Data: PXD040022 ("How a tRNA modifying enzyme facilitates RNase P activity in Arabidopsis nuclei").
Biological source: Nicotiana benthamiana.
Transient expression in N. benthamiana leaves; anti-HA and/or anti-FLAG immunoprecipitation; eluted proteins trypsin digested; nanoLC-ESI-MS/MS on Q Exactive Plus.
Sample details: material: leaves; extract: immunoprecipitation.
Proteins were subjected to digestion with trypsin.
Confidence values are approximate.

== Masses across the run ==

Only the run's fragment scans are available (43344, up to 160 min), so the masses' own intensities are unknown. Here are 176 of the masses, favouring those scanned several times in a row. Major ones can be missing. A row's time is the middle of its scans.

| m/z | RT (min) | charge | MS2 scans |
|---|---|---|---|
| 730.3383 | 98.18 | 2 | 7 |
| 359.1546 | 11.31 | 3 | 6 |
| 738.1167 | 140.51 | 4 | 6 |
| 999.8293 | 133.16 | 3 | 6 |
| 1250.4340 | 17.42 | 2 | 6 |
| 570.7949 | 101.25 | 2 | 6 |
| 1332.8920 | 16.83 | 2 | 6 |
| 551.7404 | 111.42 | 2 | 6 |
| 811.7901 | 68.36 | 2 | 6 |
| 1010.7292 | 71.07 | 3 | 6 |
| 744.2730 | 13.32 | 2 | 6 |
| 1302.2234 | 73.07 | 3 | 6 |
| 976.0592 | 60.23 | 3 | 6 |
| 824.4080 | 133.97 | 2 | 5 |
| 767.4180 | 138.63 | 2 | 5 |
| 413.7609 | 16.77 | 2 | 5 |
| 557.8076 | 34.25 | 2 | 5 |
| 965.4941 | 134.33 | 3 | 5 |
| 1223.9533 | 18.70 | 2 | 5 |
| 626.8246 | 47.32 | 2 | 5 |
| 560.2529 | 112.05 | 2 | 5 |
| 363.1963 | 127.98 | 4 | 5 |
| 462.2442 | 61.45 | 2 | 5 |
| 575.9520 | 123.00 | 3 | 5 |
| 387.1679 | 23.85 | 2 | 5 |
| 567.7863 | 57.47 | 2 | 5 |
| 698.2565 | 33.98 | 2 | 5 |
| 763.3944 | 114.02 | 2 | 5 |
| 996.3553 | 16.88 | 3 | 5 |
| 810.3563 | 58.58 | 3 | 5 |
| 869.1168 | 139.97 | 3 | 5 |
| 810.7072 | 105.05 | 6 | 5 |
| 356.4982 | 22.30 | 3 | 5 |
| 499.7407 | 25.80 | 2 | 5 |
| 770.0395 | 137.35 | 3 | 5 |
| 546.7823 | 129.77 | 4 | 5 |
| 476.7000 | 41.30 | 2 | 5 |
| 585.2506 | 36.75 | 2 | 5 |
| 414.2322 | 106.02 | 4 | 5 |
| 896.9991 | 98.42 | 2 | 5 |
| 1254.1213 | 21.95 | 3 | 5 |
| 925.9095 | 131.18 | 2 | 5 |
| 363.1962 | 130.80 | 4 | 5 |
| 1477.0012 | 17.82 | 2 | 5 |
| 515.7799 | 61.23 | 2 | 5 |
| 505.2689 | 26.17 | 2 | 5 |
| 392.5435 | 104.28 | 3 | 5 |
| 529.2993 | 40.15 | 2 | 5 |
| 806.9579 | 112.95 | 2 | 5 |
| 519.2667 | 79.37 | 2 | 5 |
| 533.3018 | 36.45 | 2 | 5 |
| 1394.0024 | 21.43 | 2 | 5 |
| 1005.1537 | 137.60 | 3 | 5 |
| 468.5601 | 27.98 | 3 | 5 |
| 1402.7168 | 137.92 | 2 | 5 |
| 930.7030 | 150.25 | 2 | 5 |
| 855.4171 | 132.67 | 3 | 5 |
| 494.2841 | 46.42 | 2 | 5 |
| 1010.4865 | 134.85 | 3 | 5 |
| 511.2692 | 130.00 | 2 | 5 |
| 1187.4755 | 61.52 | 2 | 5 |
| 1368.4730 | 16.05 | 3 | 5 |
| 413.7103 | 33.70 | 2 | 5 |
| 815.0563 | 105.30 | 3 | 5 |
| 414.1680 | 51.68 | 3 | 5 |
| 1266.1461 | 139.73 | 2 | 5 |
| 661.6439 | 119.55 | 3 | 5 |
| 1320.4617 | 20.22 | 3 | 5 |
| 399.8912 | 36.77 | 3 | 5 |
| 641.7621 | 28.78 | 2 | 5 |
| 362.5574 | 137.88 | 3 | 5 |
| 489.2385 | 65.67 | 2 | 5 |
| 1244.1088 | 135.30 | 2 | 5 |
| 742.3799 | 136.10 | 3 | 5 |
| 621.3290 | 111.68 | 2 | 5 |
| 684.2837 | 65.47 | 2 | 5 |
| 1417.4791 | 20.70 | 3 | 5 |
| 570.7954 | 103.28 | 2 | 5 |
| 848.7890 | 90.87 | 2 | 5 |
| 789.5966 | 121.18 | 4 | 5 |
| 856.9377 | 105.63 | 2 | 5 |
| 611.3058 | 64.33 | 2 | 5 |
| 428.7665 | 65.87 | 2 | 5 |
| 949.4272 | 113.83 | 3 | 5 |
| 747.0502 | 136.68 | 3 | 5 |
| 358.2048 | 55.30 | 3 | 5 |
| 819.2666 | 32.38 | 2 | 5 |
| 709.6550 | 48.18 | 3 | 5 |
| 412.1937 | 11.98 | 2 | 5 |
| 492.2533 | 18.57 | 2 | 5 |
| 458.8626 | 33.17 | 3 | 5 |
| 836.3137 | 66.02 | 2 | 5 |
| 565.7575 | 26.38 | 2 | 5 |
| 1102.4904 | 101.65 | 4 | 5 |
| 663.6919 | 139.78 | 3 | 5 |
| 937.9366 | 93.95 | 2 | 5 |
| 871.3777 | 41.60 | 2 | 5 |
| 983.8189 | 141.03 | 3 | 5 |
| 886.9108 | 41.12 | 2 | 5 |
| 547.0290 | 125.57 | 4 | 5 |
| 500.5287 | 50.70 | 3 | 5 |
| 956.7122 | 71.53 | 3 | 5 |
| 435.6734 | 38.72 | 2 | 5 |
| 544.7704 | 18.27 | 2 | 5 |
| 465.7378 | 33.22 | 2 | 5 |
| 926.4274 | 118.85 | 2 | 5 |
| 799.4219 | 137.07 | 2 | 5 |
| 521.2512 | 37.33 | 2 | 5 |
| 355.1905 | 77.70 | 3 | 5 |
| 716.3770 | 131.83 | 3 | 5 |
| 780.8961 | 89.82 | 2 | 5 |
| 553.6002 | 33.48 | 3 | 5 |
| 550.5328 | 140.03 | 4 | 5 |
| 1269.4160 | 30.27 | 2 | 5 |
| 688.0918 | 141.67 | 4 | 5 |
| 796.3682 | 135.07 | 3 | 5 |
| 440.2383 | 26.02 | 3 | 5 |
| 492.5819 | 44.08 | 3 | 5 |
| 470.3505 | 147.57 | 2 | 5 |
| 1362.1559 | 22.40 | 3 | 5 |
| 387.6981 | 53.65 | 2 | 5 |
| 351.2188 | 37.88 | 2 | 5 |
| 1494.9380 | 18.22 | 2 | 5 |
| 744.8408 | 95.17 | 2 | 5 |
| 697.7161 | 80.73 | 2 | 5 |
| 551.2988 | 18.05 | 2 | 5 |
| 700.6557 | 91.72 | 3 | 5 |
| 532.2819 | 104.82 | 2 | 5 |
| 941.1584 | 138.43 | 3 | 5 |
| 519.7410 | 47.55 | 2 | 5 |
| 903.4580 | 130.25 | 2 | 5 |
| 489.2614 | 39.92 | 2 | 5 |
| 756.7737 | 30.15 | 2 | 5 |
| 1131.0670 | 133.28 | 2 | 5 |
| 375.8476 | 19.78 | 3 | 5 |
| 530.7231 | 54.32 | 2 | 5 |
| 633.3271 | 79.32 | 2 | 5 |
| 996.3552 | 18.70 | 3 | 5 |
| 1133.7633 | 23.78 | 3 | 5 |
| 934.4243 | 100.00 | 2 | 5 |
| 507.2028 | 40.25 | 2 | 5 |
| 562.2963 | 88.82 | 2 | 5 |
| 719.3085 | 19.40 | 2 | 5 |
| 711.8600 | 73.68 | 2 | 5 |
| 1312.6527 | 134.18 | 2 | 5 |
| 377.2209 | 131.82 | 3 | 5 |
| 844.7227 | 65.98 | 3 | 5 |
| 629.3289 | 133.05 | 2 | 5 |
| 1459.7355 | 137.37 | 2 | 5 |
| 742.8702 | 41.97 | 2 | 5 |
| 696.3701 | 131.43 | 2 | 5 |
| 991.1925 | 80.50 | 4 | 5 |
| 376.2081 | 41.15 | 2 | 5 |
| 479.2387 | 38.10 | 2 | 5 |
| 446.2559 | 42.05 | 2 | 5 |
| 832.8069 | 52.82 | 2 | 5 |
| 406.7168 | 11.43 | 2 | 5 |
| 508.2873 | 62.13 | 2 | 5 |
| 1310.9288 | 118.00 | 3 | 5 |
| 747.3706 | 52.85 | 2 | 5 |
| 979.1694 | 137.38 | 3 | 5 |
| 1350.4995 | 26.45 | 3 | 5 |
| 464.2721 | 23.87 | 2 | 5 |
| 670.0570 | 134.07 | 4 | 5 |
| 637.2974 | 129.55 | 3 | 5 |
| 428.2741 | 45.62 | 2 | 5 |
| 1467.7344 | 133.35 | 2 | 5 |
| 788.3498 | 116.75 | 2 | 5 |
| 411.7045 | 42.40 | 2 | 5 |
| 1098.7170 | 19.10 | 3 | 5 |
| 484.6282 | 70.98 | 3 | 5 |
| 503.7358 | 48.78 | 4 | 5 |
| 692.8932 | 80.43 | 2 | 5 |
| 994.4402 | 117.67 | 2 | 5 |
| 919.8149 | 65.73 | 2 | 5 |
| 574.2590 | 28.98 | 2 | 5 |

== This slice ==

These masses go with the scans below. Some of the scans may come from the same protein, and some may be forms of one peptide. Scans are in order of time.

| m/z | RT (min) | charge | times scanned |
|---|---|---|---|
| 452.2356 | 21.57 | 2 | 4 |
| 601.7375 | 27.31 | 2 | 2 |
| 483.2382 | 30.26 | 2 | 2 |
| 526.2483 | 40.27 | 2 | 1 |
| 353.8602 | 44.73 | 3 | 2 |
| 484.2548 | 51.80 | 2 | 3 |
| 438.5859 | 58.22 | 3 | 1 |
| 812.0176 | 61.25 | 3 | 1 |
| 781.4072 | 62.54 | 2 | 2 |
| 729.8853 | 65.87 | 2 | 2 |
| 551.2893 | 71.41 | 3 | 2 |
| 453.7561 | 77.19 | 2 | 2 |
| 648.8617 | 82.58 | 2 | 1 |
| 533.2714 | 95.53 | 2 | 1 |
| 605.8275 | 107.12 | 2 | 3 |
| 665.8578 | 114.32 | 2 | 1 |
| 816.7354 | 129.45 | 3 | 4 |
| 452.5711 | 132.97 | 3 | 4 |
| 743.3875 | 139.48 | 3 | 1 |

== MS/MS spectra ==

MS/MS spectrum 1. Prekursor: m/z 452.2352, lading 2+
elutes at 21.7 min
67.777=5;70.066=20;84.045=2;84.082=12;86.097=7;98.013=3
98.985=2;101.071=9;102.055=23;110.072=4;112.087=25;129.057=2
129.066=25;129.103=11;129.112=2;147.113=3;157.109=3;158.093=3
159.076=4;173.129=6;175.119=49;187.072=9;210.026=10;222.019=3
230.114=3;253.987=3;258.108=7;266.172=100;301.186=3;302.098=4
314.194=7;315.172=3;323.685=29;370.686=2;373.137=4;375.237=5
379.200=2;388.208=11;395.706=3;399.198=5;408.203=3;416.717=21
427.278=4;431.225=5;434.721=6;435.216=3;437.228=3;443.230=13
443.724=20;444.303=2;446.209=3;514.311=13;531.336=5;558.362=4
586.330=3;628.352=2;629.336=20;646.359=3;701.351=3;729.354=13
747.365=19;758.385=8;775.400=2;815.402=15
Peak annotations:
* 175.119 = y(1)
* 444.303 = y(3)
* 531.336 = y(4)
* 266.172 = y(4)^2
* 646.359 = y(5)
* 323.685 = y(5)^2
* 775.400 = y(6)
* 388.208 = y(6)^2
* 416.717 = y(7)^2
* 129.066 = b(2)
* 258.108 = b(3)
* 373.137 = b(4)
* 729.354 = b(7)
* 157.109 = y(1)-18
* 158.093 = y(1)-17
* 314.194 = y(2)-17
* 427.278 = y(3)-17
* 514.311 = y(4)-17
* 628.352 = y(5)-18
* 629.336 = y(5)-17
* 315.172 = y(5)-17^2
* 758.385 = y(6)-17
* 379.200 = y(6)-18^2
* 815.402 = y(7)-17
* 408.203 = y(7)-17^2
* 101.071 = a(2)
* 230.114 = a(3)
* 443.230 = precursor-18^2
* 443.724 = precursor-17^2
* 159.076 = int GE-28
* 187.072 = int GE
* 302.098 = int GED
* 84.045 = imm. E-18
* 86.097 = imm. L/I
* 102.055 = imm. E
* 112.087 = imm. R-17
Sequences that fit:
- AGEDSLRR (confident)
Source protein: Protein HIGH CHLOROPHYLL FLUORESCENCE PHENOTYPE 173, chloroplastic (LOC107798218, A0A1S4AJS7, Nicotiana tabacum)

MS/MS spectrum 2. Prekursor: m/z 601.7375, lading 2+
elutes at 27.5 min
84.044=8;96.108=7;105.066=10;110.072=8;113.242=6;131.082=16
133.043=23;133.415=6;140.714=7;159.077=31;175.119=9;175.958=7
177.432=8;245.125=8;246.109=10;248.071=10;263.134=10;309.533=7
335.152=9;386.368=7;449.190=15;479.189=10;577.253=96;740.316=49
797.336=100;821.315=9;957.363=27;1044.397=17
Peak annotations:
* 175.119 = y(1)
* 335.152 = y(2)
* 449.190 = y(3)
* 577.253 = y(5)
* 740.316 = y(6)
* 797.336 = y(7)
* 957.363 = y(8)
* 479.189 = y(8)^2
* 1044.397 = y(9)
* 159.077 = b(2)
* 246.109 = b(3)
* 131.082 = a(2)
* 248.071 = int SC(+57.02)
* 133.043 = imm. C(cam)
Sequences that fit:
- TGSC(+57.02)GYGANC(+57.02)R (confident)
Source protein: Zinc finger CCCH domain-containing protein 32-like isoform X1 (LOC104226339, A0A1U7WD87, Nicotiana sylvestris)

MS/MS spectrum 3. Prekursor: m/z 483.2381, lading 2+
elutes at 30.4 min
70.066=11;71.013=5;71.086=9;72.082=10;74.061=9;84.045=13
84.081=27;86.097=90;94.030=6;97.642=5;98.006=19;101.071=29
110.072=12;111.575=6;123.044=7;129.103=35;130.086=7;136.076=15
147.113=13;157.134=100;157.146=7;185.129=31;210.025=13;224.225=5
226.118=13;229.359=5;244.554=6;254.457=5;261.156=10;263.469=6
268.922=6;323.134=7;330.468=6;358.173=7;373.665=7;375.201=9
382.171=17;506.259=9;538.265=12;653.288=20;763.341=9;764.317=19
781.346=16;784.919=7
Peak annotations:
* 147.113 = y(1)
* 261.156 = y(2)
* 375.201 = y(3)
* 538.265 = y(4)
* 653.288 = y(5)
* 781.346 = y(6)
* 185.129 = b(2)
* 129.103 = y(1)-18
* 130.086 = y(1)-17
* 358.173 = y(3)-17
* 763.341 = y(6)-18
* 764.317 = y(6)-17
* 382.171 = y(6)-18^2
* 157.134 = a(2)
* 84.045 = imm. Q-17
* 84.081 = imm. K-17
* 86.097 = imm. L/I
* 101.071 = imm. Q
* 136.076 = imm. Y
Sequences that fit:
- ALQDYNNK (confident)
Source protein: Protein HIGH CHLOROPHYLL FLUORESCENCE PHENOTYPE 173, chloroplastic (LOC107798218, A0A1S4AJS7, Nicotiana tabacum)

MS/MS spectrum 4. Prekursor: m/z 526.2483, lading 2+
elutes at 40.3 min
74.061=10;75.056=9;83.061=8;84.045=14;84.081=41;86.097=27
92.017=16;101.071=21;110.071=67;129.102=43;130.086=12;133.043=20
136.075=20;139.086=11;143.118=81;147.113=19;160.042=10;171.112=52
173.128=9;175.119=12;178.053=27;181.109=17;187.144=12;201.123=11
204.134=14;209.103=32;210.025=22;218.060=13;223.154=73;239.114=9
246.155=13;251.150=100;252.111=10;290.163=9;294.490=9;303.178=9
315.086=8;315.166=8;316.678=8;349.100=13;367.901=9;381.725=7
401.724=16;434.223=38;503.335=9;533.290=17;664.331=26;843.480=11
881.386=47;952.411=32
Peak annotations:
* 147.113 = y(1)
* 204.134 = y(2)
* 434.223 = y(4)
* 533.290 = y(5)
* 664.331 = y(6)
* 881.386 = y(8)
* 952.411 = y(9)
* 171.112 = b(2)
* 129.102 = y(1)-18
* 130.086 = y(1)-17
* 315.166 = y(3)-18
* 143.118 = a(2)
* 349.100 = int GC(+57.02)M
* 74.061 = imm. T
* 84.045 = imm. E-18
* 84.081 = imm. K-17
* 133.043 = imm. C(cam)
Sequences that fit:
- VAGC(+57.02)MVTEGK (confident)
Source protein: Translation initiation factor IF-2, chloroplastic (LOC104238149, A0A1U7XF93, Nicotiana sylvestris)

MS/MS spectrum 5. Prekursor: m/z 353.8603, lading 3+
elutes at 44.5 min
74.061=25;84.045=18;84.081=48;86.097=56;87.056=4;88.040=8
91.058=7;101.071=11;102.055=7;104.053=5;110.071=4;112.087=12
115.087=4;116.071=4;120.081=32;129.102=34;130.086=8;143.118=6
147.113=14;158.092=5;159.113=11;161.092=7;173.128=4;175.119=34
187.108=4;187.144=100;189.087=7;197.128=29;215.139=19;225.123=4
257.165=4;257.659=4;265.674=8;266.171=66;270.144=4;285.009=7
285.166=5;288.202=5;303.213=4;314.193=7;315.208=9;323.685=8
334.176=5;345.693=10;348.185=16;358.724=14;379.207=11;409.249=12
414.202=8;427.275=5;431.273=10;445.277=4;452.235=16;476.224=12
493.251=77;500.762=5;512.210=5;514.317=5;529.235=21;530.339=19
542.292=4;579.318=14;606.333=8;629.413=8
Against scan 1, this peptide measures about 156.10 Da heavier. The peaks in common include that scan's y(1), y(4)^2 and y(5)^2. Shifted by that mass: scan 1's b(2) to 285.166 (b(3) here), b(4) to 529.235 (b(5) here).
Peak annotations:
* 175.119 = y(1)
* 266.171 = y(4)^2
* 323.685 = y(5)^2
* 452.235 = y(8)^2
* 285.166 = b(3)
* 529.235 = b(5)
* 158.092 = y(1)-17
* 314.193 = y(2)-17
* 427.275 = y(3)-17
* 257.165 = y(4)-18^2
* 257.659 = y(4)-17^2
* 512.210 = b(5)-17
* 348.185 = precursor-17^3
* 84.045 = imm. E-18
* 86.097 = imm. L/I
* 88.040 = imm. D
* 102.055 = imm. E
* 112.087 = imm. R-17
Sequences that fit:
- RAGEDSLRR (confident)
Source protein: Protein HIGH CHLOROPHYLL FLUORESCENCE PHENOTYPE 173, chloroplastic (LOC107798218, A0A1S4AJS7, Nicotiana tabacum)

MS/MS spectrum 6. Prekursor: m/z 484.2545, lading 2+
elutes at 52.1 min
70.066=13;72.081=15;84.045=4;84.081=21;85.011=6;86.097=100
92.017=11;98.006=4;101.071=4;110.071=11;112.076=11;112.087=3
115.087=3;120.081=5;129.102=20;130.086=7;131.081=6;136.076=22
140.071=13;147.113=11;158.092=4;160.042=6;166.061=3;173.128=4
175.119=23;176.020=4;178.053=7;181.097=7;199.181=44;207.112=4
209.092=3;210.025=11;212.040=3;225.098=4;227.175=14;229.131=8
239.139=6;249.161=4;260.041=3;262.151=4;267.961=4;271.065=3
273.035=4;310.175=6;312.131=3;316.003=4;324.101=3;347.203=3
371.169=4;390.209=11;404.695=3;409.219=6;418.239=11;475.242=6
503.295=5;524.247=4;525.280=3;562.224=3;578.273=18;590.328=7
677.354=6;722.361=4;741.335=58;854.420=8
Peak annotations:
* 175.119 = y(1)
* 347.203 = y(3)
* 418.239 = y(4)
* 578.273 = y(5)
* 741.335 = y(6)
* 371.169 = y(6)^2
* 854.420 = y(7)
* 227.175 = b(2)
* 722.361 = b(6)
* 158.092 = y(1)-17
* 229.131 = y(2)-17
* 199.181 = a(2)
* 324.101 = int YC(+57.02)
* 86.097 = imm. L/I
* 112.087 = imm. R-17
* 136.076 = imm. Y
Sequences that fit:
- IIYC(+57.02)ATAR (confident)
Source protein: Protein HIGH CHLOROPHYLL FLUORESCENCE PHENOTYPE 173, chloroplastic (LOC107798218, A0A1S4AJS7, Nicotiana tabacum)

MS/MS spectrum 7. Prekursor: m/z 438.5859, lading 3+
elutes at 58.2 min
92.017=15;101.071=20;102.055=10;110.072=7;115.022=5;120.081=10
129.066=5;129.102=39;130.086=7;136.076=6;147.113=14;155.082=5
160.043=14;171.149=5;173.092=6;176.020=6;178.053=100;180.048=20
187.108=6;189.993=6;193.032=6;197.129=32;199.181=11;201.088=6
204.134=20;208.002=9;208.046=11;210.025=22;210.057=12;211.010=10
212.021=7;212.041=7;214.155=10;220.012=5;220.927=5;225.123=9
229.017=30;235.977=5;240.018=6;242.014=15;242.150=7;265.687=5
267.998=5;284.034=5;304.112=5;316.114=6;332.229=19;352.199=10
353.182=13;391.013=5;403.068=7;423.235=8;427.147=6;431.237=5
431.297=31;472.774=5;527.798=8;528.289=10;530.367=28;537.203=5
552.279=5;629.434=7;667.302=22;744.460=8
Peak annotations:
* 147.113 = y(1)
* 204.134 = y(2)
* 332.229 = y(3)
* 431.297 = y(4)
* 530.367 = y(5)
* 265.687 = y(5)^2
* 629.434 = y(6)
* 744.460 = y(7)
* 472.774 = y(9)^2
* 242.150 = b(2)
* 129.102 = y(1)-18
* 130.086 = y(1)-17
* 187.108 = y(2)-17
* 527.798 = y(10)-18^2
* 528.289 = y(10)-17^2
* 225.123 = b(2)-17
* 352.199 = b(3)-18
* 353.182 = b(3)-17
* 423.235 = b(4)-18
* 552.279 = b(5)-18
* 667.302 = b(6)-18
* 101.071 = a(1)
* 214.155 = a(2)
* 316.114 = int AED
* 102.055 = imm. E
Sequences that fit:
- QLQAEDVVVKGK (confident)
Source protein: Small ribosomal subunit protein bS1c (LOC104248747, A0A1U7YJQ4, Nicotiana sylvestris)

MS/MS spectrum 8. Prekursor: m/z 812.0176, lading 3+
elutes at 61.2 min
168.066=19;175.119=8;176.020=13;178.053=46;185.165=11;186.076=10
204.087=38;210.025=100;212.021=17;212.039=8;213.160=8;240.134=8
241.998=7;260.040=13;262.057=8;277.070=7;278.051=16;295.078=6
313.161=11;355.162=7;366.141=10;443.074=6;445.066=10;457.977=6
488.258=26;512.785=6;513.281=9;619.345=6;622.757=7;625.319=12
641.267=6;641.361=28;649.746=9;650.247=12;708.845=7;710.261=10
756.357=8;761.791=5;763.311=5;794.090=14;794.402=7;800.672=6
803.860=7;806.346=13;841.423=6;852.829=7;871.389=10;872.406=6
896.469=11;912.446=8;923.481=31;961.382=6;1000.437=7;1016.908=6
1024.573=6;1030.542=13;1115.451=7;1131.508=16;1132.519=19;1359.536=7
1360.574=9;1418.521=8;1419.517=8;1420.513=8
Peak annotations:
* 175.119 = y(1)
* 488.258 = y(5)
* 625.319 = y(6)
* 313.161 = y(6)^2
* 756.357 = y(7)
* 871.389 = y(8)
* 1000.437 = y(9)
* 1115.451 = y(10)
* 622.757 = y(11)^2
* 1359.536 = y(12)
* 761.791 = y(13)^2
* 961.382 = y(17)^2
* 513.281 = b(4)
* 841.423 = b(7)
* 912.446 = b(8)
* 852.829 = y(15)-18^2
* 1016.908 = y(18)-17^2
* 240.134 = b(2)-17
* 806.346 = precursor-17^3
Sequences that fit:
- KQQQAQEAYDEDEDMHGGAQR (confident)
Source protein: MIP1.1a (MIP1, U5HUF9, Nicotiana benthamiana)

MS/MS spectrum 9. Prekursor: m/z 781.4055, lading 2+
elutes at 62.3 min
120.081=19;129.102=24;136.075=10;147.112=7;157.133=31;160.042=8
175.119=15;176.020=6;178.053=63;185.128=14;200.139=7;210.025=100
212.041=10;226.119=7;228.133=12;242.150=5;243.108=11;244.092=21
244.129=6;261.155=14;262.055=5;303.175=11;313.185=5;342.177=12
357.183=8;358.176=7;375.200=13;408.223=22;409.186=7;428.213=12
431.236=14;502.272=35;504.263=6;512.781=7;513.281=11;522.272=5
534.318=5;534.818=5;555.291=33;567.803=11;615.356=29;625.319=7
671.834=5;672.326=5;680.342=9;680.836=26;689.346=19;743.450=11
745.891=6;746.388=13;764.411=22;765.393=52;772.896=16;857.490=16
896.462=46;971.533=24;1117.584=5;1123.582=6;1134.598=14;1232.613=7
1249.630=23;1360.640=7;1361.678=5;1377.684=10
Relative to scan 3, this peptide measures about 596.33 Da heavier. Shared peaks include scan 3's b(2). Shifted by that mass: scan 3's y(1) to 743.450 (y(6) here), y(2) to 857.490 (y(7) here), y(3) to 971.533 (y(8) here), y(4) to 1134.598 (y(9) here), y(5) to 1249.630 (y(10) here).
Peak annotations:
* 175.119 = y(1)
* 303.175 = y(2)
* 431.236 = y(3)
* 502.272 = y(4)
* 615.356 = y(5)
* 743.450 = y(6)
* 857.490 = y(7)
* 971.533 = y(8)
* 1134.598 = y(9)
* 567.803 = y(9)^2
* 1249.630 = y(10)
* 625.319 = y(10)^2
* 1377.684 = y(11)
* 689.346 = y(11)^2
* 745.891 = y(12)^2
* 185.128 = b(2)
* 313.185 = b(3)
* 428.213 = b(4)
* 680.342 = y(11)-18^2
* 680.836 = y(11)-17^2
* 157.133 = a(2)
* 772.896 = precursor-17^2
* 136.075 = imm. Y
Sequences that fit:
- ALQDYNNKLAQQR (confident)
Source protein: Protein HIGH CHLOROPHYLL FLUORESCENCE PHENOTYPE 173, chloroplastic (LOC107798218, A0A1S4AJS7, Nicotiana tabacum)

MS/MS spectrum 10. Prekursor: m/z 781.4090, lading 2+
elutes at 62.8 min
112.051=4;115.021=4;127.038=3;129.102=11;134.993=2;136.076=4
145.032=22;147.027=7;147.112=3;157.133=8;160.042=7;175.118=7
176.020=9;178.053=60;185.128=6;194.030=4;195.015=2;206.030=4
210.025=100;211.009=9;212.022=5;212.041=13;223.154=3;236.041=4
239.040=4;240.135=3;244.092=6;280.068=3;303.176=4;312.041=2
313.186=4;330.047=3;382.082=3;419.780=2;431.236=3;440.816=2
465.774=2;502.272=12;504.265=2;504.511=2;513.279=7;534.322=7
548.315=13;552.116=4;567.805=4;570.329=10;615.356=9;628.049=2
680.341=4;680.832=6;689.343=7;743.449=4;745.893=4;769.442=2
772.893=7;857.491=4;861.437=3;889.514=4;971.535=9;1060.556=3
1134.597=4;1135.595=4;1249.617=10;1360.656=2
The same precursor as scan 9 and at about the same time. Recurring here: that scan's y(6), y(7), y(8), y(9), y(9)^2, y(10), y(11)^2 and y(12)^2.
Peak annotations:
* 175.118 = y(1)
* 303.176 = y(2)
* 431.236 = y(3)
* 502.272 = y(4)
* 615.356 = y(5)
* 743.449 = y(6)
* 857.491 = y(7)
* 971.535 = y(8)
* 1134.597 = y(9)
* 567.805 = y(9)^2
* 1249.617 = y(10)
* 689.343 = y(11)^2
* 745.893 = y(12)^2
* 185.128 = b(2)
* 313.186 = b(3)
* 1360.656 = y(11)-17
* 680.341 = y(11)-18^2
* 680.832 = y(11)-17^2
* 157.133 = a(2)
* 772.893 = precursor-17^2
* 136.076 = imm. Y
* 1135.595 = y(9) M+1
Sequences that fit:
- ALQDYNNKLAQQR (confident)
Source protein: Protein HIGH CHLOROPHYLL FLUORESCENCE PHENOTYPE 173, chloroplastic (LOC107798218, A0A1S4AJS7, Nicotiana tabacum)

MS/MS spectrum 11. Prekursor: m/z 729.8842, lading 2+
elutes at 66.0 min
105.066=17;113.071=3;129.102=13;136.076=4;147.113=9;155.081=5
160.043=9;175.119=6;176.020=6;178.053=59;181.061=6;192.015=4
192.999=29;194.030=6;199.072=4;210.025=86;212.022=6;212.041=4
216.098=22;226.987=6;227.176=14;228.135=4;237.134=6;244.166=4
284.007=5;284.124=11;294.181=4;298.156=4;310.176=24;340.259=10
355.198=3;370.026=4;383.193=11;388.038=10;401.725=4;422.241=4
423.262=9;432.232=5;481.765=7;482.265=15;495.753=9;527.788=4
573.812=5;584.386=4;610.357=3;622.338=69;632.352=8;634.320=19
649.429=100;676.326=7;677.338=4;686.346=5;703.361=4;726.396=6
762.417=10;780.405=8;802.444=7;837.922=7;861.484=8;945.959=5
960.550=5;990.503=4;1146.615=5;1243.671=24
Peak annotations:
* 147.113 = y(1)
* 294.181 = y(2)
* 422.241 = y(3)
* 634.320 = y(5)
* 762.417 = y(6)
* 861.484 = y(7)
* 960.550 = y(8)
* 1146.615 = y(10)
* 573.812 = y(10)^2
* 1243.671 = y(11)
* 622.338 = y(11)^2
* 216.098 = b(2)
* 129.102 = y(1)-18
* 199.072 = b(2)-17
* 284.124 = int PGE
* 383.193 = int PGEV
* 482.265 = int PGEVV
* 610.357 = int PGEVVK
Sequences that fit:
- SQPGEVVKPDQFK (confident)
Source protein: MIP1.1a (MIP1, U5HUF9, Nicotiana benthamiana)

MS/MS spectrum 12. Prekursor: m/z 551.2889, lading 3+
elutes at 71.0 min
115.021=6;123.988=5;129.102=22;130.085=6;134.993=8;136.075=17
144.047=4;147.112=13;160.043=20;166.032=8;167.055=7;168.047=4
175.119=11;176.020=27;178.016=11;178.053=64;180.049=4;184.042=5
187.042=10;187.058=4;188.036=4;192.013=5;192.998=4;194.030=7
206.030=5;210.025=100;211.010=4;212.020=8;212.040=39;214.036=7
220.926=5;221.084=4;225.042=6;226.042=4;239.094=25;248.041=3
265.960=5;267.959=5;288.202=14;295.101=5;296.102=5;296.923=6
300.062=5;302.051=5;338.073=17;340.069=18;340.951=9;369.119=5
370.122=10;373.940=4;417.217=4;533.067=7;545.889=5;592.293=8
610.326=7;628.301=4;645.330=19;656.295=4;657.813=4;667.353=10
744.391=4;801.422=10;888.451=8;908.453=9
Peak annotations:
* 175.119 = y(1)
* 288.202 = y(2)
* 645.330 = y(5)
* 744.391 = y(6)
* 801.422 = y(7)
* 888.451 = y(8)
* 610.326 = b(5)
* 667.353 = b(6)
* 908.453 = b(9)
* 628.301 = y(5)-17
* 417.217 = b(8)-18^2
Sequences that fit:
- QRPIDGPSGVNQDLR (fairly confident)
Source protein: Protein HIGH CHLOROPHYLL FLUORESCENCE PHENOTYPE 173, chloroplastic (LOC107798218, A0A1S4AJS7, Nicotiana tabacum)

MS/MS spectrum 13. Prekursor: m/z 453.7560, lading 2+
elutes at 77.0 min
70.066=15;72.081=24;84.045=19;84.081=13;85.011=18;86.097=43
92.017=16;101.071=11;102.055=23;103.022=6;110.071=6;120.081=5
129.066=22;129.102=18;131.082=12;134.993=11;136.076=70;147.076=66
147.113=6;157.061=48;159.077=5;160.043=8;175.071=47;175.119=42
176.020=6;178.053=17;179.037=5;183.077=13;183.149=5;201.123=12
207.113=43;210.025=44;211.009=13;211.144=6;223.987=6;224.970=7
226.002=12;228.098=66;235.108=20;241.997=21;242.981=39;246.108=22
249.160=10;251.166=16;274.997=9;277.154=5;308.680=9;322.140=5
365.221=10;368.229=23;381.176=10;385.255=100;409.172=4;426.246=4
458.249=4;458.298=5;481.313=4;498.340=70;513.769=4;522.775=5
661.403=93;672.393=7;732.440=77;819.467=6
Peak annotations:
* 175.119 = y(1)
* 385.255 = y(3)
* 498.340 = y(4)
* 661.403 = y(5)
* 732.440 = y(6)
* 819.467 = y(7)
* 175.071 = b(2)
* 246.108 = b(3)
* 409.172 = b(4)
* 368.229 = y(3)-17
* 481.313 = y(4)-17
* 157.061 = b(2)-18
* 228.098 = b(3)-18
* 147.076 = a(2)
* 381.176 = a(4)
* 131.082 = int SA-28
* 159.077 = int SA
* 183.149 = int LP-28
* 207.113 = int AY-28
* 211.144 = int LP
* 235.108 = int AY
* 249.160 = int YL-28
* 277.154 = int YL
* 322.140 = int SAY
* 70.066 = imm. P
* 86.097 = imm. L/I
* 136.076 = imm. Y
Sequences that fit:
- SSAYLPLR (confident)
Source protein: Small ribosomal subunit protein bS1c (LOC104248747, A0A1U7YJQ4, Nicotiana sylvestris)

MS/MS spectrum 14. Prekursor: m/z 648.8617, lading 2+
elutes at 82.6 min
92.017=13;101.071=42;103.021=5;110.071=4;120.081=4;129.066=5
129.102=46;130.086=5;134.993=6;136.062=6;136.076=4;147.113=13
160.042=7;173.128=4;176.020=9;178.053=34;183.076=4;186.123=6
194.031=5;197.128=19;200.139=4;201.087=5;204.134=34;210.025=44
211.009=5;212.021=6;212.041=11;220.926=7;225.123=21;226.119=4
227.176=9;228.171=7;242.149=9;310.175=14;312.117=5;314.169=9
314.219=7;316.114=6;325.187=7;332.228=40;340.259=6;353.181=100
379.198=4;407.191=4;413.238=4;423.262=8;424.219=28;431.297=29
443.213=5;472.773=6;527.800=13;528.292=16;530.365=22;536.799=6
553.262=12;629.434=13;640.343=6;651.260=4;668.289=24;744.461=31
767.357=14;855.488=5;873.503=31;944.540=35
Compared with scan 7, the neutral mass is about 17.03 Da lighter. The peaks in common include that scan's y(1), y(2), y(3), y(4), y(5), y(6), y(7) and y(9)^2. Moved by the same mass: that scan's b(2) to 225.123.
Peak annotations:
* 147.113 = y(1)
* 204.134 = y(2)
* 332.228 = y(3)
* 431.297 = y(4)
* 530.365 = y(5)
* 629.434 = y(6)
* 744.461 = y(7)
* 873.503 = y(8)
* 944.540 = y(9)
* 472.773 = y(9)^2
* 536.799 = y(10)^2
* 225.123 = b(2)
* 353.181 = b(3)
* 424.219 = b(4)
* 553.262 = b(5)
* 668.289 = b(6)
* 767.357 = b(7)
* 129.102 = y(1)-18
* 130.086 = y(1)-17
* 186.123 = y(2)-18
* 314.219 = y(3)-18
* 855.488 = y(8)-18
* 527.800 = y(10)-18^2
* 528.292 = y(10)-17^2
* 407.191 = b(4)-17
* 651.260 = b(6)-17
* 197.128 = a(2)
* 325.187 = a(3)
* 640.343 = precursor-17^2
* 183.076 = int AE-18
* 201.087 = int AE
* 228.171 = int VK
* 242.149 = int LQ
* 314.169 = int DVV
* 316.114 = int AED
* 413.238 = int DVVV
* 443.213 = int EDVV
* 101.071 = imm. Q
Sequences that fit:
- (-17.03)-QLQAEDVVVKGK (confident)
Source protein: Small ribosomal subunit protein bS1c (LOC104248747, A0A1U7YJQ4, Nicotiana sylvestris)

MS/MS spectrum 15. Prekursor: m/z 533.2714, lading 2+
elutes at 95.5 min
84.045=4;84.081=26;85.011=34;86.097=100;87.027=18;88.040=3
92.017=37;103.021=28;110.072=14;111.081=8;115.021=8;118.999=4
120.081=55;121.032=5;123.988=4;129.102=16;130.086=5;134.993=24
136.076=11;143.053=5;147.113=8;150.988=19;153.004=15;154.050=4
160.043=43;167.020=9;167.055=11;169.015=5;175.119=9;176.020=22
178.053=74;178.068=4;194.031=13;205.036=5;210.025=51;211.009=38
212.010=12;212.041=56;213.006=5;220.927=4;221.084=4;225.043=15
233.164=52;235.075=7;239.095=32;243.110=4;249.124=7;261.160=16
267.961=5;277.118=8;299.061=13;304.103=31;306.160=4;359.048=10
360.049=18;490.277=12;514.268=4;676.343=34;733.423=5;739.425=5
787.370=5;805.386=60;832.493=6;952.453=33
Peak annotations:
* 175.119 = y(1)
* 306.160 = y(2)
* 490.277 = y(4)
* 676.343 = y(6)
* 805.386 = y(7)
* 952.453 = y(8)
* 261.160 = b(2)
* 787.370 = y(7)-18
* 233.164 = a(2)
* 84.045 = imm. E-18
* 86.097 = imm. L/I
* 120.081 = imm. F
Sequences that fit:
- IFEGEALMR (confident)
Source protein: 40S ribosomal protein S9-2 (LOC104227691, A0A1U7WE95, Nicotiana sylvestris)

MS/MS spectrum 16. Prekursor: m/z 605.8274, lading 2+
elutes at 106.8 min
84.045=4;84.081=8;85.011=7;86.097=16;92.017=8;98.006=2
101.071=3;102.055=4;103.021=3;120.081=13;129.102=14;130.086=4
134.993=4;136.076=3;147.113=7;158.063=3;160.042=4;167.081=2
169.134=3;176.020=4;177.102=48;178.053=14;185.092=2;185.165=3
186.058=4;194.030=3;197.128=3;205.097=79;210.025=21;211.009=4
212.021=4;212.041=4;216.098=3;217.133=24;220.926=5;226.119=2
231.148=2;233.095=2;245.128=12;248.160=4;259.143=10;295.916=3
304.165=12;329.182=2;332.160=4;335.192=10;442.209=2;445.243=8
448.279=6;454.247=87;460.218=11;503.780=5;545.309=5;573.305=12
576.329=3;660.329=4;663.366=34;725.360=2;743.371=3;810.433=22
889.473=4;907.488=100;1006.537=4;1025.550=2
Peak annotations:
* 147.113 = y(1)
* 248.160 = y(2)
* 335.192 = y(3)
* 448.279 = y(4)
* 576.329 = y(5)
* 663.366 = y(6)
* 810.433 = y(7)
* 907.488 = y(8)
* 454.247 = y(8)^2
* 503.780 = y(9)^2
* 205.097 = b(2)
* 304.165 = b(3)
* 129.102 = y(1)-18
* 130.086 = y(1)-17
* 889.473 = y(8)-18
* 445.243 = y(8)-18^2
* 177.102 = a(2)
* 169.134 = int VP-28
* 197.128 = int VP
* 216.098 = int SQ
* 217.133 = int PF-28
* 245.128 = int PF
* 329.182 = int SQI
* 332.160 = int PFS
* 460.218 = int PFSQ
* 573.305 = int PFSQI
* 84.045 = imm. Q-17
* 84.081 = imm. K-17
* 86.097 = imm. L/I
* 101.071 = imm. Q
* 120.081 = imm. F
Sequences that fit:
- GFVPFSQISTK (confident)
Source protein: Small ribosomal subunit protein bS1c (LOC104248747, A0A1U7YJQ4, Nicotiana sylvestris)

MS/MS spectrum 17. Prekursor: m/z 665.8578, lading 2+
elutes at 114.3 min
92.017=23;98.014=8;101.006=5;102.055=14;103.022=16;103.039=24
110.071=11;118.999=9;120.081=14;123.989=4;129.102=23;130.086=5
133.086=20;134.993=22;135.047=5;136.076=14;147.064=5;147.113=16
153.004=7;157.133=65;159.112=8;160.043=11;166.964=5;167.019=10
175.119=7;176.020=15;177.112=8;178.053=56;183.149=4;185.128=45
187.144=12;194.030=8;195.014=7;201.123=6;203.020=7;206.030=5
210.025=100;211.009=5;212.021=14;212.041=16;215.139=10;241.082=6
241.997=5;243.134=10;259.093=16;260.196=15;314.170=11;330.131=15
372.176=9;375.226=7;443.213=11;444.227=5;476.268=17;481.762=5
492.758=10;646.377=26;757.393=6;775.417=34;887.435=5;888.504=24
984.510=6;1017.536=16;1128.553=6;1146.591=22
Peak annotations:
* 147.113 = y(1)
* 260.196 = y(2)
* 375.226 = y(3)
* 476.268 = y(4)
* 646.377 = y(6)
* 775.417 = y(7)
* 888.504 = y(8)
* 1017.536 = y(9)
* 1146.591 = y(10)
* 185.128 = b(2)
* 314.170 = b(3)
* 443.213 = b(4)
* 129.102 = y(1)-18
* 130.086 = y(1)-17
* 157.133 = a(2)
* 372.176 = int LEE
* 102.055 = imm. E
Sequences that fit:
- ALEEIEGITDLK (confident)
Source protein: Uncharacterized protein LOC104234857 (LOC104234857, A0A1U7XJX7, Nicotiana sylvestris)

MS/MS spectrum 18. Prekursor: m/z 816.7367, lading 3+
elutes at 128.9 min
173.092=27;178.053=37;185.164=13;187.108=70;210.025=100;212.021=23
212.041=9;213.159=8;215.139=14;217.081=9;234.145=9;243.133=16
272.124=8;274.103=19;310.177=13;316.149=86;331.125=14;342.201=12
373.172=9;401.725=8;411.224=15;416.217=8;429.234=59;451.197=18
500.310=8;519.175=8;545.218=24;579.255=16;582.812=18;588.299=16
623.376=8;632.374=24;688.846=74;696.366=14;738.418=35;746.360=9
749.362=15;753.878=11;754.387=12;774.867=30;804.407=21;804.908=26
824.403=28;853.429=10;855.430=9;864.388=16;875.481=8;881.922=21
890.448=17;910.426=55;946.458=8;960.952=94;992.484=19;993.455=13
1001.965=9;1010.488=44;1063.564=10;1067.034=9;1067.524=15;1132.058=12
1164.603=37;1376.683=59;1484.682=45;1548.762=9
Peak annotations:
* 234.145 = y(2)
* 451.197 = y(4)
* 579.255 = y(5)
* 749.362 = y(7)
* 864.388 = y(8)
* 992.484 = y(9)
* 1376.683 = y(13)
* 688.846 = y(13)^2
* 746.360 = y(14)^2
* 774.867 = y(15)^2
* 824.403 = y(16)^2
* 881.922 = y(17)^2
* 910.426 = y(18)^2
* 960.952 = y(19)^2
* 1010.488 = y(20)^2
* 1067.034 = y(21)^2
* 187.108 = b(2)
* 316.149 = b(3)
* 429.234 = b(4)
* 1001.965 = y(20)-17^2
* 411.224 = b(4)-18
* 185.164 = int LV-28
* 213.159 = int LV
* 215.139 = int EL-28
* 243.133 = int EL
* 272.124 = int GDV
* 274.103 = int TGD
* 342.201 = int VEL
* 373.172 = int VTGD
Sequences that fit:
- SVELVTGDVGDPSSLKDAVQGC(+57.02)SK (confident)
Source protein: Protein HIGH CHLOROPHYLL FLUORESCENCE PHENOTYPE 173, chloroplastic (LOC107798218, A0A1S4AJS7, Nicotiana tabacum)

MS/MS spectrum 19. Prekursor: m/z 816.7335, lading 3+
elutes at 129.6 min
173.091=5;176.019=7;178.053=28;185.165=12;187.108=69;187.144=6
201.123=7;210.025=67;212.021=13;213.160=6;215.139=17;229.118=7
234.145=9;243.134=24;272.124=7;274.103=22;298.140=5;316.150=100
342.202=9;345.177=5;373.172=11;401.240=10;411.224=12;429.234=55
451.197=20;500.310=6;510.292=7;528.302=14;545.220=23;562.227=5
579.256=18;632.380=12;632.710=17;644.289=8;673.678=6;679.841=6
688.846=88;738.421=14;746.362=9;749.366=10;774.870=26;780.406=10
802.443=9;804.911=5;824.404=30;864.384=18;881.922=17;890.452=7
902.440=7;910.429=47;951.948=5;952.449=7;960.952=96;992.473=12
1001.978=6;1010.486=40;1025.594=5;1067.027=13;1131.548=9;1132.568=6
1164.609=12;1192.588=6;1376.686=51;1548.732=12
Same precursor as scan 18. Shared peaks include scan 18's y(14)^2, y(15)^2, y(16)^2, y(17)^2, y(18)^2, y(19)^2, y(20)^2 and y(21)^2.
Peak annotations:
* 234.145 = y(2)
* 451.197 = y(4)
* 579.256 = y(5)
* 749.366 = y(7)
* 864.384 = y(8)
* 1192.588 = y(11)
* 1376.686 = y(13)
* 688.846 = y(13)^2
* 746.362 = y(14)^2
* 1548.732 = y(15)
* 774.870 = y(15)^2
* 824.404 = y(16)^2
* 881.922 = y(17)^2
* 910.429 = y(18)^2
* 960.952 = y(19)^2
* 1010.486 = y(20)^2
* 1067.027 = y(21)^2
* 1131.548 = y(22)^2
* 187.108 = b(2)
* 316.150 = b(3)
* 429.234 = b(4)
* 528.302 = b(5)
* 562.227 = y(5)-17
* 679.841 = y(13)-18^2
* 951.948 = y(19)-18^2
* 1001.978 = y(20)-17^2
* 298.140 = b(3)-18
* 411.224 = b(4)-18
* 510.292 = b(5)-18
* 401.240 = a(4)
* 500.310 = a(5)
* 185.165 = int LV-28
* 201.123 = int VT
* 213.160 = int LV
* 215.139 = int EL-28
* 229.118 = int VE
* 243.134 = int EL
* 272.124 = int GDV
* 274.103 = int TGD
* 342.202 = int VEL
* 373.172 = int VTGD
* 952.449 = y(19)-18^2 M+1
Sequences that fit:
- SVELVTGDVGDPSSLKDAVQGC(+57.02)SK (confident)
Source protein: Protein HIGH CHLOROPHYLL FLUORESCENCE PHENOTYPE 173, chloroplastic (LOC107798218, A0A1S4AJS7, Nicotiana tabacum)

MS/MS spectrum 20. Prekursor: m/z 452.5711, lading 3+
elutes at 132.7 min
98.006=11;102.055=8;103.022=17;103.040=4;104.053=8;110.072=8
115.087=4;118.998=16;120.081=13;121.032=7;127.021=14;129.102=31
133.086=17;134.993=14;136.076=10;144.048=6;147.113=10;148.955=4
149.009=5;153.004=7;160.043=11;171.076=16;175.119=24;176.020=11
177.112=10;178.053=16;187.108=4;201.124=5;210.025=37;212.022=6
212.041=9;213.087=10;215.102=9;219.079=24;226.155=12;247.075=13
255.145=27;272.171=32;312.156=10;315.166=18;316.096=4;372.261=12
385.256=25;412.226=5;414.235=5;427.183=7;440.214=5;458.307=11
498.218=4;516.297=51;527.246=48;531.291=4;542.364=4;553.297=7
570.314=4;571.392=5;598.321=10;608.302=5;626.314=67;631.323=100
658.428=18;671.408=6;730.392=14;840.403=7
Peak annotations:
* 175.119 = y(1)
* 272.171 = y(2)
* 385.256 = y(3)
* 516.297 = y(4)
* 631.323 = y(5)
* 730.392 = y(6)
* 315.166 = b(3)
* 527.246 = b(5)
* 626.314 = b(6)
* 840.403 = b(8)
* 255.145 = y(2)-17
* 608.302 = b(6)-18
* 598.321 = a(6)
* 187.108 = int DV-28
* 213.087 = int DP
* 215.102 = int DV
* 219.079 = int DM-28
* 247.075 = int DM
* 312.156 = int PDV
* 427.183 = int DPDV
* 104.053 = imm. M
Sequences that fit:
- KADPDVVDMLPR (confident)
Source protein: Protein HIGH CHLOROPHYLL FLUORESCENCE PHENOTYPE 173, chloroplastic (LOC107798218, A0A1S4AJS7, Nicotiana tabacum)

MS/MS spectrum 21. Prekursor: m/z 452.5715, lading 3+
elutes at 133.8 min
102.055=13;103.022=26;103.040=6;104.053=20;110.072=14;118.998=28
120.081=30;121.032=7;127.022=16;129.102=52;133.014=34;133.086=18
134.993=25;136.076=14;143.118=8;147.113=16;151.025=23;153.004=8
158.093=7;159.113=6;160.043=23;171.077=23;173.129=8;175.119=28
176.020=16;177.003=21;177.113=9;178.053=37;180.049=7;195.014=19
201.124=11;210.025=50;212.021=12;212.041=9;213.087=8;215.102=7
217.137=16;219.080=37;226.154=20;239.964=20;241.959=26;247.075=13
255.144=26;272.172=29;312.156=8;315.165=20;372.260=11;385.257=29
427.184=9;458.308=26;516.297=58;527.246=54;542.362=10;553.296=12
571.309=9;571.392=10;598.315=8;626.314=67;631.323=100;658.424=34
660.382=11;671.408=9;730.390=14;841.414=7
Same precursor as scan 20. Shared peaks include that scan's b(5), b(6), y(1), y(2), y(3), y(4), y(5) and y(6).
Peak annotations:
* 175.119 = y(1)
* 272.172 = y(2)
* 385.257 = y(3)
* 516.297 = y(4)
* 631.323 = y(5)
* 730.390 = y(6)
* 315.165 = b(3)
* 527.246 = b(5)
* 626.314 = b(6)
* 158.093 = y(1)-17
* 255.144 = y(2)-17
* 312.156 = int PDV
* 427.184 = int DPDV
* 104.053 = imm. M
Sequences that fit:
- KADPDVVDMLPR (confident)
Source protein: Protein HIGH CHLOROPHYLL FLUORESCENCE PHENOTYPE 173, chloroplastic (LOC107798218, A0A1S4AJS7, Nicotiana tabacum)

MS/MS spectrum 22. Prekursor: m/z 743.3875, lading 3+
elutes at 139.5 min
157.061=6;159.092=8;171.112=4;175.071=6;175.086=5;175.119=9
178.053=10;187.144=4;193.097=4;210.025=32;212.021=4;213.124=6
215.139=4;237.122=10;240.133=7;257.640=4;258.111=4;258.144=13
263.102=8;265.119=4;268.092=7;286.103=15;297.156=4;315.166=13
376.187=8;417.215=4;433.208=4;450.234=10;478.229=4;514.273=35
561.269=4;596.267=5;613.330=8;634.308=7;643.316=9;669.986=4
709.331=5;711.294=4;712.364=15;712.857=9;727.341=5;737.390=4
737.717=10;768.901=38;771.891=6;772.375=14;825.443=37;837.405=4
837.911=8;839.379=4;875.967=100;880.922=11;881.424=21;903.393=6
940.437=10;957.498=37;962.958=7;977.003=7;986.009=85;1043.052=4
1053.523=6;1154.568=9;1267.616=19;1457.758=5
Peak annotations:
* 175.119 = y(1)
* 514.273 = y(5)
* 257.640 = y(5)^2
* 643.316 = y(6)
* 903.393 = y(8)
* 1267.616 = y(12)
* 634.308 = y(12)^2
* 712.364 = y(13)^2
* 768.901 = y(14)^2
* 825.443 = y(15)^2
* 875.967 = y(16)^2
* 957.498 = y(17)^2
* 986.009 = y(18)^2
* 258.144 = b(3)
* 315.166 = b(4)
* 478.229 = b(5)
* 977.003 = y(18)-18^2
* 240.133 = b(3)-18
* 297.156 = b(4)-18
* 561.269 = b(6)-18
* 450.234 = a(5)
* 737.390 = precursor-18^3
* 737.717 = precursor-17^3
* 171.112 = int GL
* 187.144 = int TI-28
* 215.139 = int TI
* 237.122 = int YT-28
* 265.119 = int YT
Sequences that fit:
- SGLGYTIIRPGPLMEEPGGQR (confident)
Source protein: Protein HIGH CHLOROPHYLL FLUORESCENCE PHENOTYPE 173, chloroplastic (LOC107798218, A0A1S4AJS7, Nicotiana tabacum)

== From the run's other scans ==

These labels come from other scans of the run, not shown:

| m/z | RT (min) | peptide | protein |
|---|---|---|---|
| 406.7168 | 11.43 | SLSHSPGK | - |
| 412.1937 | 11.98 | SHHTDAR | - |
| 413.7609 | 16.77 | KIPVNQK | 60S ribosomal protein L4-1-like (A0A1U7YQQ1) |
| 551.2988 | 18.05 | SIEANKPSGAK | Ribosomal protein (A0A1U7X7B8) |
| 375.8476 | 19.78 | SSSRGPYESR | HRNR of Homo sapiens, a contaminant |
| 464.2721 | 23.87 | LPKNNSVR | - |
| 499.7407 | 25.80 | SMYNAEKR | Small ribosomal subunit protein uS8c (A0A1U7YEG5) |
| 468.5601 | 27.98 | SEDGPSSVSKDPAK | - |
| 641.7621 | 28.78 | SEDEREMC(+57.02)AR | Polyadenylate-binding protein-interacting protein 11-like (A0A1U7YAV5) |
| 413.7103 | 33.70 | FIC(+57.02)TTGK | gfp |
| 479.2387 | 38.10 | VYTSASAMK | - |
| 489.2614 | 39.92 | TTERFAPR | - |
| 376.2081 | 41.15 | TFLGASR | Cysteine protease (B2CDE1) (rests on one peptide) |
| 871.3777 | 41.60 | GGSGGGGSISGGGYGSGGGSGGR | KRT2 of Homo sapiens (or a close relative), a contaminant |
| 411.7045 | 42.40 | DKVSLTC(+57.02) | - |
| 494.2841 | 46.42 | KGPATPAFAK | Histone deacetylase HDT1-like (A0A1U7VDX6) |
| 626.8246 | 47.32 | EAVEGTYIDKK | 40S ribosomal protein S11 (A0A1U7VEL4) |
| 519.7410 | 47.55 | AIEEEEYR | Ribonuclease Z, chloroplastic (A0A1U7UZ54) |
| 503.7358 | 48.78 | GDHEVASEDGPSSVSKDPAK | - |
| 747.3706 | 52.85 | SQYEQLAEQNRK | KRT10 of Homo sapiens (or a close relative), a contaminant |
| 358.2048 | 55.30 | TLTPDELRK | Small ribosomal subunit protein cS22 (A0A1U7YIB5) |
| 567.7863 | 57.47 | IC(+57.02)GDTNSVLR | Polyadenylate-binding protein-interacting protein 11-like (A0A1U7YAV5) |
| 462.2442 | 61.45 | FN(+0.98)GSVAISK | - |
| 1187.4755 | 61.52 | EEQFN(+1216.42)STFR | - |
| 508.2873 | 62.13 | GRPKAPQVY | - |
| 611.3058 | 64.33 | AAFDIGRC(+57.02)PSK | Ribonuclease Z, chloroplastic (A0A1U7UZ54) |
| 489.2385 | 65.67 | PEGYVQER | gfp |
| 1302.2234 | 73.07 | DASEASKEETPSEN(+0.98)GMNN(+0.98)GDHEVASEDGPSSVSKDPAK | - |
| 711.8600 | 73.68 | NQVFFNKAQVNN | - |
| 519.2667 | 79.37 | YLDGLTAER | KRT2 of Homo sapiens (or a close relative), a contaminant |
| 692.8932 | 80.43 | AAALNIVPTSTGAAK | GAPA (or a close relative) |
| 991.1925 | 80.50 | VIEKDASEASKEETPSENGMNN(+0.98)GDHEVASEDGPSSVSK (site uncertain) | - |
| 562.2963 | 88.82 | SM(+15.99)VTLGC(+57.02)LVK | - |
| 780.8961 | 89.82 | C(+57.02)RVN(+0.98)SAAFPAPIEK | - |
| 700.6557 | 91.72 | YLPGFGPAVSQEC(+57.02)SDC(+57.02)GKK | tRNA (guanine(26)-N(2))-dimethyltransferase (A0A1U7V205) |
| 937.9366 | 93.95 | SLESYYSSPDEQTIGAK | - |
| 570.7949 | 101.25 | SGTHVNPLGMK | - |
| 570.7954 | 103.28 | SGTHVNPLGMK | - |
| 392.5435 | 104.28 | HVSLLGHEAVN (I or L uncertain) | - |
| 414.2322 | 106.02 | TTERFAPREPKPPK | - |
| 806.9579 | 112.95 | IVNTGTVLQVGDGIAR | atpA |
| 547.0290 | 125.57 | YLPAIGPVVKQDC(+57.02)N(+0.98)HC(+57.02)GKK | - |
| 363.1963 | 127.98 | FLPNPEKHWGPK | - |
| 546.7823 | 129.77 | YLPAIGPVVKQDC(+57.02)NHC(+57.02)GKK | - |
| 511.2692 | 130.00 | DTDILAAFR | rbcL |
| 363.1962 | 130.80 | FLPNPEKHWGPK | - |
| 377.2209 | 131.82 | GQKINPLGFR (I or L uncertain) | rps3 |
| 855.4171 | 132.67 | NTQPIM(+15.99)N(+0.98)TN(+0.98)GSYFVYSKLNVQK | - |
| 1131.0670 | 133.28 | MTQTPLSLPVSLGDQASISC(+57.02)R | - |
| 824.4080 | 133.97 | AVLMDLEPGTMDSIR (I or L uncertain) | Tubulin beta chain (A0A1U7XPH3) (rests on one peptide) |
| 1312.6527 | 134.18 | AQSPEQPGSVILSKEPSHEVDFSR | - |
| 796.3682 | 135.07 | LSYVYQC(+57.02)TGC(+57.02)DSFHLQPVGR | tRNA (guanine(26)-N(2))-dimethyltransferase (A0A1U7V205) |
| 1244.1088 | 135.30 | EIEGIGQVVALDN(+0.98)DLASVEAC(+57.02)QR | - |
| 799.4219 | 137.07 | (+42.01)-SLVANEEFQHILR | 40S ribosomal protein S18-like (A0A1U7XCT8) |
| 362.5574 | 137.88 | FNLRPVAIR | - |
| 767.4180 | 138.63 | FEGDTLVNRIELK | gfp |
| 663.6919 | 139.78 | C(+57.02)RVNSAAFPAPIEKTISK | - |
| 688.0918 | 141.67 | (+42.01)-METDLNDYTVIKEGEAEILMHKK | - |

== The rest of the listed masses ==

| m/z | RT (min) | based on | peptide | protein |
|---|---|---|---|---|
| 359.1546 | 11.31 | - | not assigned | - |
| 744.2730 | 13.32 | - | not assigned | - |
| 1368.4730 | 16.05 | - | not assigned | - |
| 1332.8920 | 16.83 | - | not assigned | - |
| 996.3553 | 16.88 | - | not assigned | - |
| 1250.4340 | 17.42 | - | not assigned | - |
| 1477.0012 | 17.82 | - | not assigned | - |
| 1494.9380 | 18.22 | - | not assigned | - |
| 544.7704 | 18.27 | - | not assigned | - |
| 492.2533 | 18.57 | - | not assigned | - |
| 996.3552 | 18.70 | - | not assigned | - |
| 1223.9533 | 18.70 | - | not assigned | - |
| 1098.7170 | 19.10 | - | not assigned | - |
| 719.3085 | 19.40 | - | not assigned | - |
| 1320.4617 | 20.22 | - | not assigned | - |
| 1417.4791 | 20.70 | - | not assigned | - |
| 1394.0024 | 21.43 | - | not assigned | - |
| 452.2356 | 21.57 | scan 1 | AGEDSLRR | Protein HIGH CHLOROPHYLL FLUORESCENCE PHENOTYPE 173, chloroplastic (A0A1S4AJS7) |
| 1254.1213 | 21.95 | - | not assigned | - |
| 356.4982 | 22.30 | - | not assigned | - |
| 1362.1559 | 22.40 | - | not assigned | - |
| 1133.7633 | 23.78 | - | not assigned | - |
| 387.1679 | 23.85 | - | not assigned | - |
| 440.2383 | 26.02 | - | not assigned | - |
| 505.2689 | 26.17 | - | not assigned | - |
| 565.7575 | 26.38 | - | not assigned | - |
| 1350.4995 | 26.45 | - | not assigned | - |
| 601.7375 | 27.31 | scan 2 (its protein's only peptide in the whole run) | TGSC(+57.02)GYGANC(+57.02)R | Zinc finger CCCH domain-containing protein 32-like isoform X1 (A0A1U7WD87) (rests on one peptide) |
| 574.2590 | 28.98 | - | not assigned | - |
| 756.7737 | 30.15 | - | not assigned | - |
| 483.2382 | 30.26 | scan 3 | ALQDYNNK | Protein HIGH CHLOROPHYLL FLUORESCENCE PHENOTYPE 173, chloroplastic (A0A1S4AJS7) |
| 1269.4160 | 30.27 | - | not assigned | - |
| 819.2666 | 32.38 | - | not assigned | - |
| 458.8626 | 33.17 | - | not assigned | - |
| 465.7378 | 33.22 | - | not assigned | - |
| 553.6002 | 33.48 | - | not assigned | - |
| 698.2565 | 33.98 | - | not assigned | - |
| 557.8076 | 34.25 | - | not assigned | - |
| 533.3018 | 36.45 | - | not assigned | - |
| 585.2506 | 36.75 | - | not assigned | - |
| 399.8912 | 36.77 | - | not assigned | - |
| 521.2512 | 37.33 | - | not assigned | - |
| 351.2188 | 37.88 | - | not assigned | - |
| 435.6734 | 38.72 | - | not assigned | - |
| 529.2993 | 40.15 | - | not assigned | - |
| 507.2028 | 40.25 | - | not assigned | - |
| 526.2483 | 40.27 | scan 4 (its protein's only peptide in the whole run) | VAGC(+57.02)MVTEGK | Translation initiation factor IF-2, chloroplastic (A0A1U7XF93) (rests on one peptide) |
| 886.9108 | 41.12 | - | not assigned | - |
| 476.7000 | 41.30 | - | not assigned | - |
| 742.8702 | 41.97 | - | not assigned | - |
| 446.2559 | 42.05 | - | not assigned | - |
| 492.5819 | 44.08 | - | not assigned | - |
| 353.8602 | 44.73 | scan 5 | RAGEDSLRR | Protein HIGH CHLOROPHYLL FLUORESCENCE PHENOTYPE 173, chloroplastic (A0A1S4AJS7) |
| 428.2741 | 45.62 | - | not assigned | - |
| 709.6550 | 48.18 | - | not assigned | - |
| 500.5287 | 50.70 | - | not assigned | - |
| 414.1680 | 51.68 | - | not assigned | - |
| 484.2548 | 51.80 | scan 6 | IIYC(+57.02)ATAR | Protein HIGH CHLOROPHYLL FLUORESCENCE PHENOTYPE 173, chloroplastic (A0A1S4AJS7) |
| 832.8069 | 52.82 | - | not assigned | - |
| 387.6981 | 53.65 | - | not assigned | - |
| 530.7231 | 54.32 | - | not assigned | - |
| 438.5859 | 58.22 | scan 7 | QLQAEDVVVKGK | Small ribosomal subunit protein bS1c (A0A1U7YJQ4) |
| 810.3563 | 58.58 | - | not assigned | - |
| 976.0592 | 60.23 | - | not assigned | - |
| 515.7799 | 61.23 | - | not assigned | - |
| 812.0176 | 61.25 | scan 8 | KQQQAQEAYDEDEDMHGGAQR | MIP1 |
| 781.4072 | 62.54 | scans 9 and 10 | ALQDYNNKLAQQR | Protein HIGH CHLOROPHYLL FLUORESCENCE PHENOTYPE 173, chloroplastic (A0A1S4AJS7) |
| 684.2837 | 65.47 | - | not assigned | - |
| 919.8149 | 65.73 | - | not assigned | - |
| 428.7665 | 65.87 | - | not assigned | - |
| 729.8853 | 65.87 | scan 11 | SQPGEVVKPDQFK | MIP1 |
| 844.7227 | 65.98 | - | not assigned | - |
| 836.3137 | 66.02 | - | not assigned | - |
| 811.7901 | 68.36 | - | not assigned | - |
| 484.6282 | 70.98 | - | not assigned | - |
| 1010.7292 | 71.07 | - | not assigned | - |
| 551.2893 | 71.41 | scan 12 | QRPIDGPSGVNQDLR | Protein HIGH CHLOROPHYLL FLUORESCENCE PHENOTYPE 173, chloroplastic (A0A1S4AJS7) |
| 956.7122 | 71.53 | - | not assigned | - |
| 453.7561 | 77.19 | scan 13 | SSAYLPLR | Small ribosomal subunit protein bS1c (A0A1U7YJQ4) |
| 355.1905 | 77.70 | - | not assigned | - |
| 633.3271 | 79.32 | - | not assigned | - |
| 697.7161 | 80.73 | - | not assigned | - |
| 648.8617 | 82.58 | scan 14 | (-17.03)-QLQAEDVVVKGK | Small ribosomal subunit protein bS1c (A0A1U7YJQ4) |
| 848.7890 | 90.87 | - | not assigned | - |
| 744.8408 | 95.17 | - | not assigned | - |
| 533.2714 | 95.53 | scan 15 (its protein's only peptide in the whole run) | IFEGEALMR | 40S ribosomal protein S9-2 (A0A1U7WE95) (rests on one peptide) |
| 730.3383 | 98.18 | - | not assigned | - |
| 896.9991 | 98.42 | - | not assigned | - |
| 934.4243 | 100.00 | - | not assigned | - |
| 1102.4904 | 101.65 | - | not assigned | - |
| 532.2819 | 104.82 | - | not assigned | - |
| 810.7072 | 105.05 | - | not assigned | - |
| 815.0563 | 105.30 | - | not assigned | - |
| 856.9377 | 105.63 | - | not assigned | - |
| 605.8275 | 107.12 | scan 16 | GFVPFSQISTK | Small ribosomal subunit protein bS1c (A0A1U7YJQ4) |
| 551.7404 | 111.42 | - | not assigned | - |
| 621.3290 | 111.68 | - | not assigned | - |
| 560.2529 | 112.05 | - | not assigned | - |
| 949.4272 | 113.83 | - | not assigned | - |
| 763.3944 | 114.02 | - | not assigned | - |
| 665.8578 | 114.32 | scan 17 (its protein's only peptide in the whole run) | ALEEIEGITDLK | Uncharacterized protein LOC104234857 (A0A1U7XJX7) (rests on one peptide) |
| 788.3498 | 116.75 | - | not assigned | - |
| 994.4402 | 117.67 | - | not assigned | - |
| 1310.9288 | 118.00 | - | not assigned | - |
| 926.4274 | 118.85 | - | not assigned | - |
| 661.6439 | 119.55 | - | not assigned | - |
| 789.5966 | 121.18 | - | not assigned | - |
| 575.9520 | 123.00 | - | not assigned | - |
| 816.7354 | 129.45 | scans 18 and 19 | SVELVTGDVGDPSSLKDAVQGC(+57.02)SK | Protein HIGH CHLOROPHYLL FLUORESCENCE PHENOTYPE 173, chloroplastic (A0A1S4AJS7) |
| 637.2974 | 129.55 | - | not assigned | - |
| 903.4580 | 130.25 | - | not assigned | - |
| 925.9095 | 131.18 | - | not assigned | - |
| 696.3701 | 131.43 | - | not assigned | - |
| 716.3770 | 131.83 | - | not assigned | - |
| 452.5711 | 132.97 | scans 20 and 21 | KADPDVVDMLPR | Protein HIGH CHLOROPHYLL FLUORESCENCE PHENOTYPE 173, chloroplastic (A0A1S4AJS7) |
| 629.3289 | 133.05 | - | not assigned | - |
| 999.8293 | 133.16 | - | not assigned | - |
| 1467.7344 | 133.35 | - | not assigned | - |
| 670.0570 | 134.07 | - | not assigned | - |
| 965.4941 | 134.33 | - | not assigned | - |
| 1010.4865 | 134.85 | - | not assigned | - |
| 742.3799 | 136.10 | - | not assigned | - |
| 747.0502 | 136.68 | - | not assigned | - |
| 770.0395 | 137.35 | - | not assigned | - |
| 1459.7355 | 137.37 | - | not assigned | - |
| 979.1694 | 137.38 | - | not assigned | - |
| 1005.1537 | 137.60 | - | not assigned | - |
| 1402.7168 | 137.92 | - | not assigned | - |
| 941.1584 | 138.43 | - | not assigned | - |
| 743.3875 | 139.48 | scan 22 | SGLGYTIIRPGPLMEEPGGQR | Protein HIGH CHLOROPHYLL FLUORESCENCE PHENOTYPE 173, chloroplastic (A0A1S4AJS7) |
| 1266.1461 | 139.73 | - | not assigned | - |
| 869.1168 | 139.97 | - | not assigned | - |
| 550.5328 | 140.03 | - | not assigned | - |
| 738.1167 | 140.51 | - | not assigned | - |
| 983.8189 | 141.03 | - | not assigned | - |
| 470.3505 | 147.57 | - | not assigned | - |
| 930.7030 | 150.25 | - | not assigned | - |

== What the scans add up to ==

- Scans 1, 3, 5, 6, 9, 10, 12, 18, 19, 20, 21 and 22: 9 peptides of Protein HIGH CHLOROPHYLL FLUORESCENCE PHENOTYPE 173, chloroplastic (LOC107798218, A0A1S4AJS7, Nicotiana tabacum). These scans cover residues 203-246, 267-279, 443-457 and 500-529 of its 606 residues.
- Scans 7, 13, 14 and 16: 3 peptides of Small ribosomal subunit protein bS1c (LOC104248747, A0A1U7YJQ4, Nicotiana sylvestris). These scans cover residues 125-132, 185-196 and 214-224 of its 417 residues.
- Scans 8 and 11: 2 peptides of MIP1.1a (MIP1, U5HUF9, Nicotiana benthamiana). These scans cover residues 306-318 and 394-414 of its 420 residues.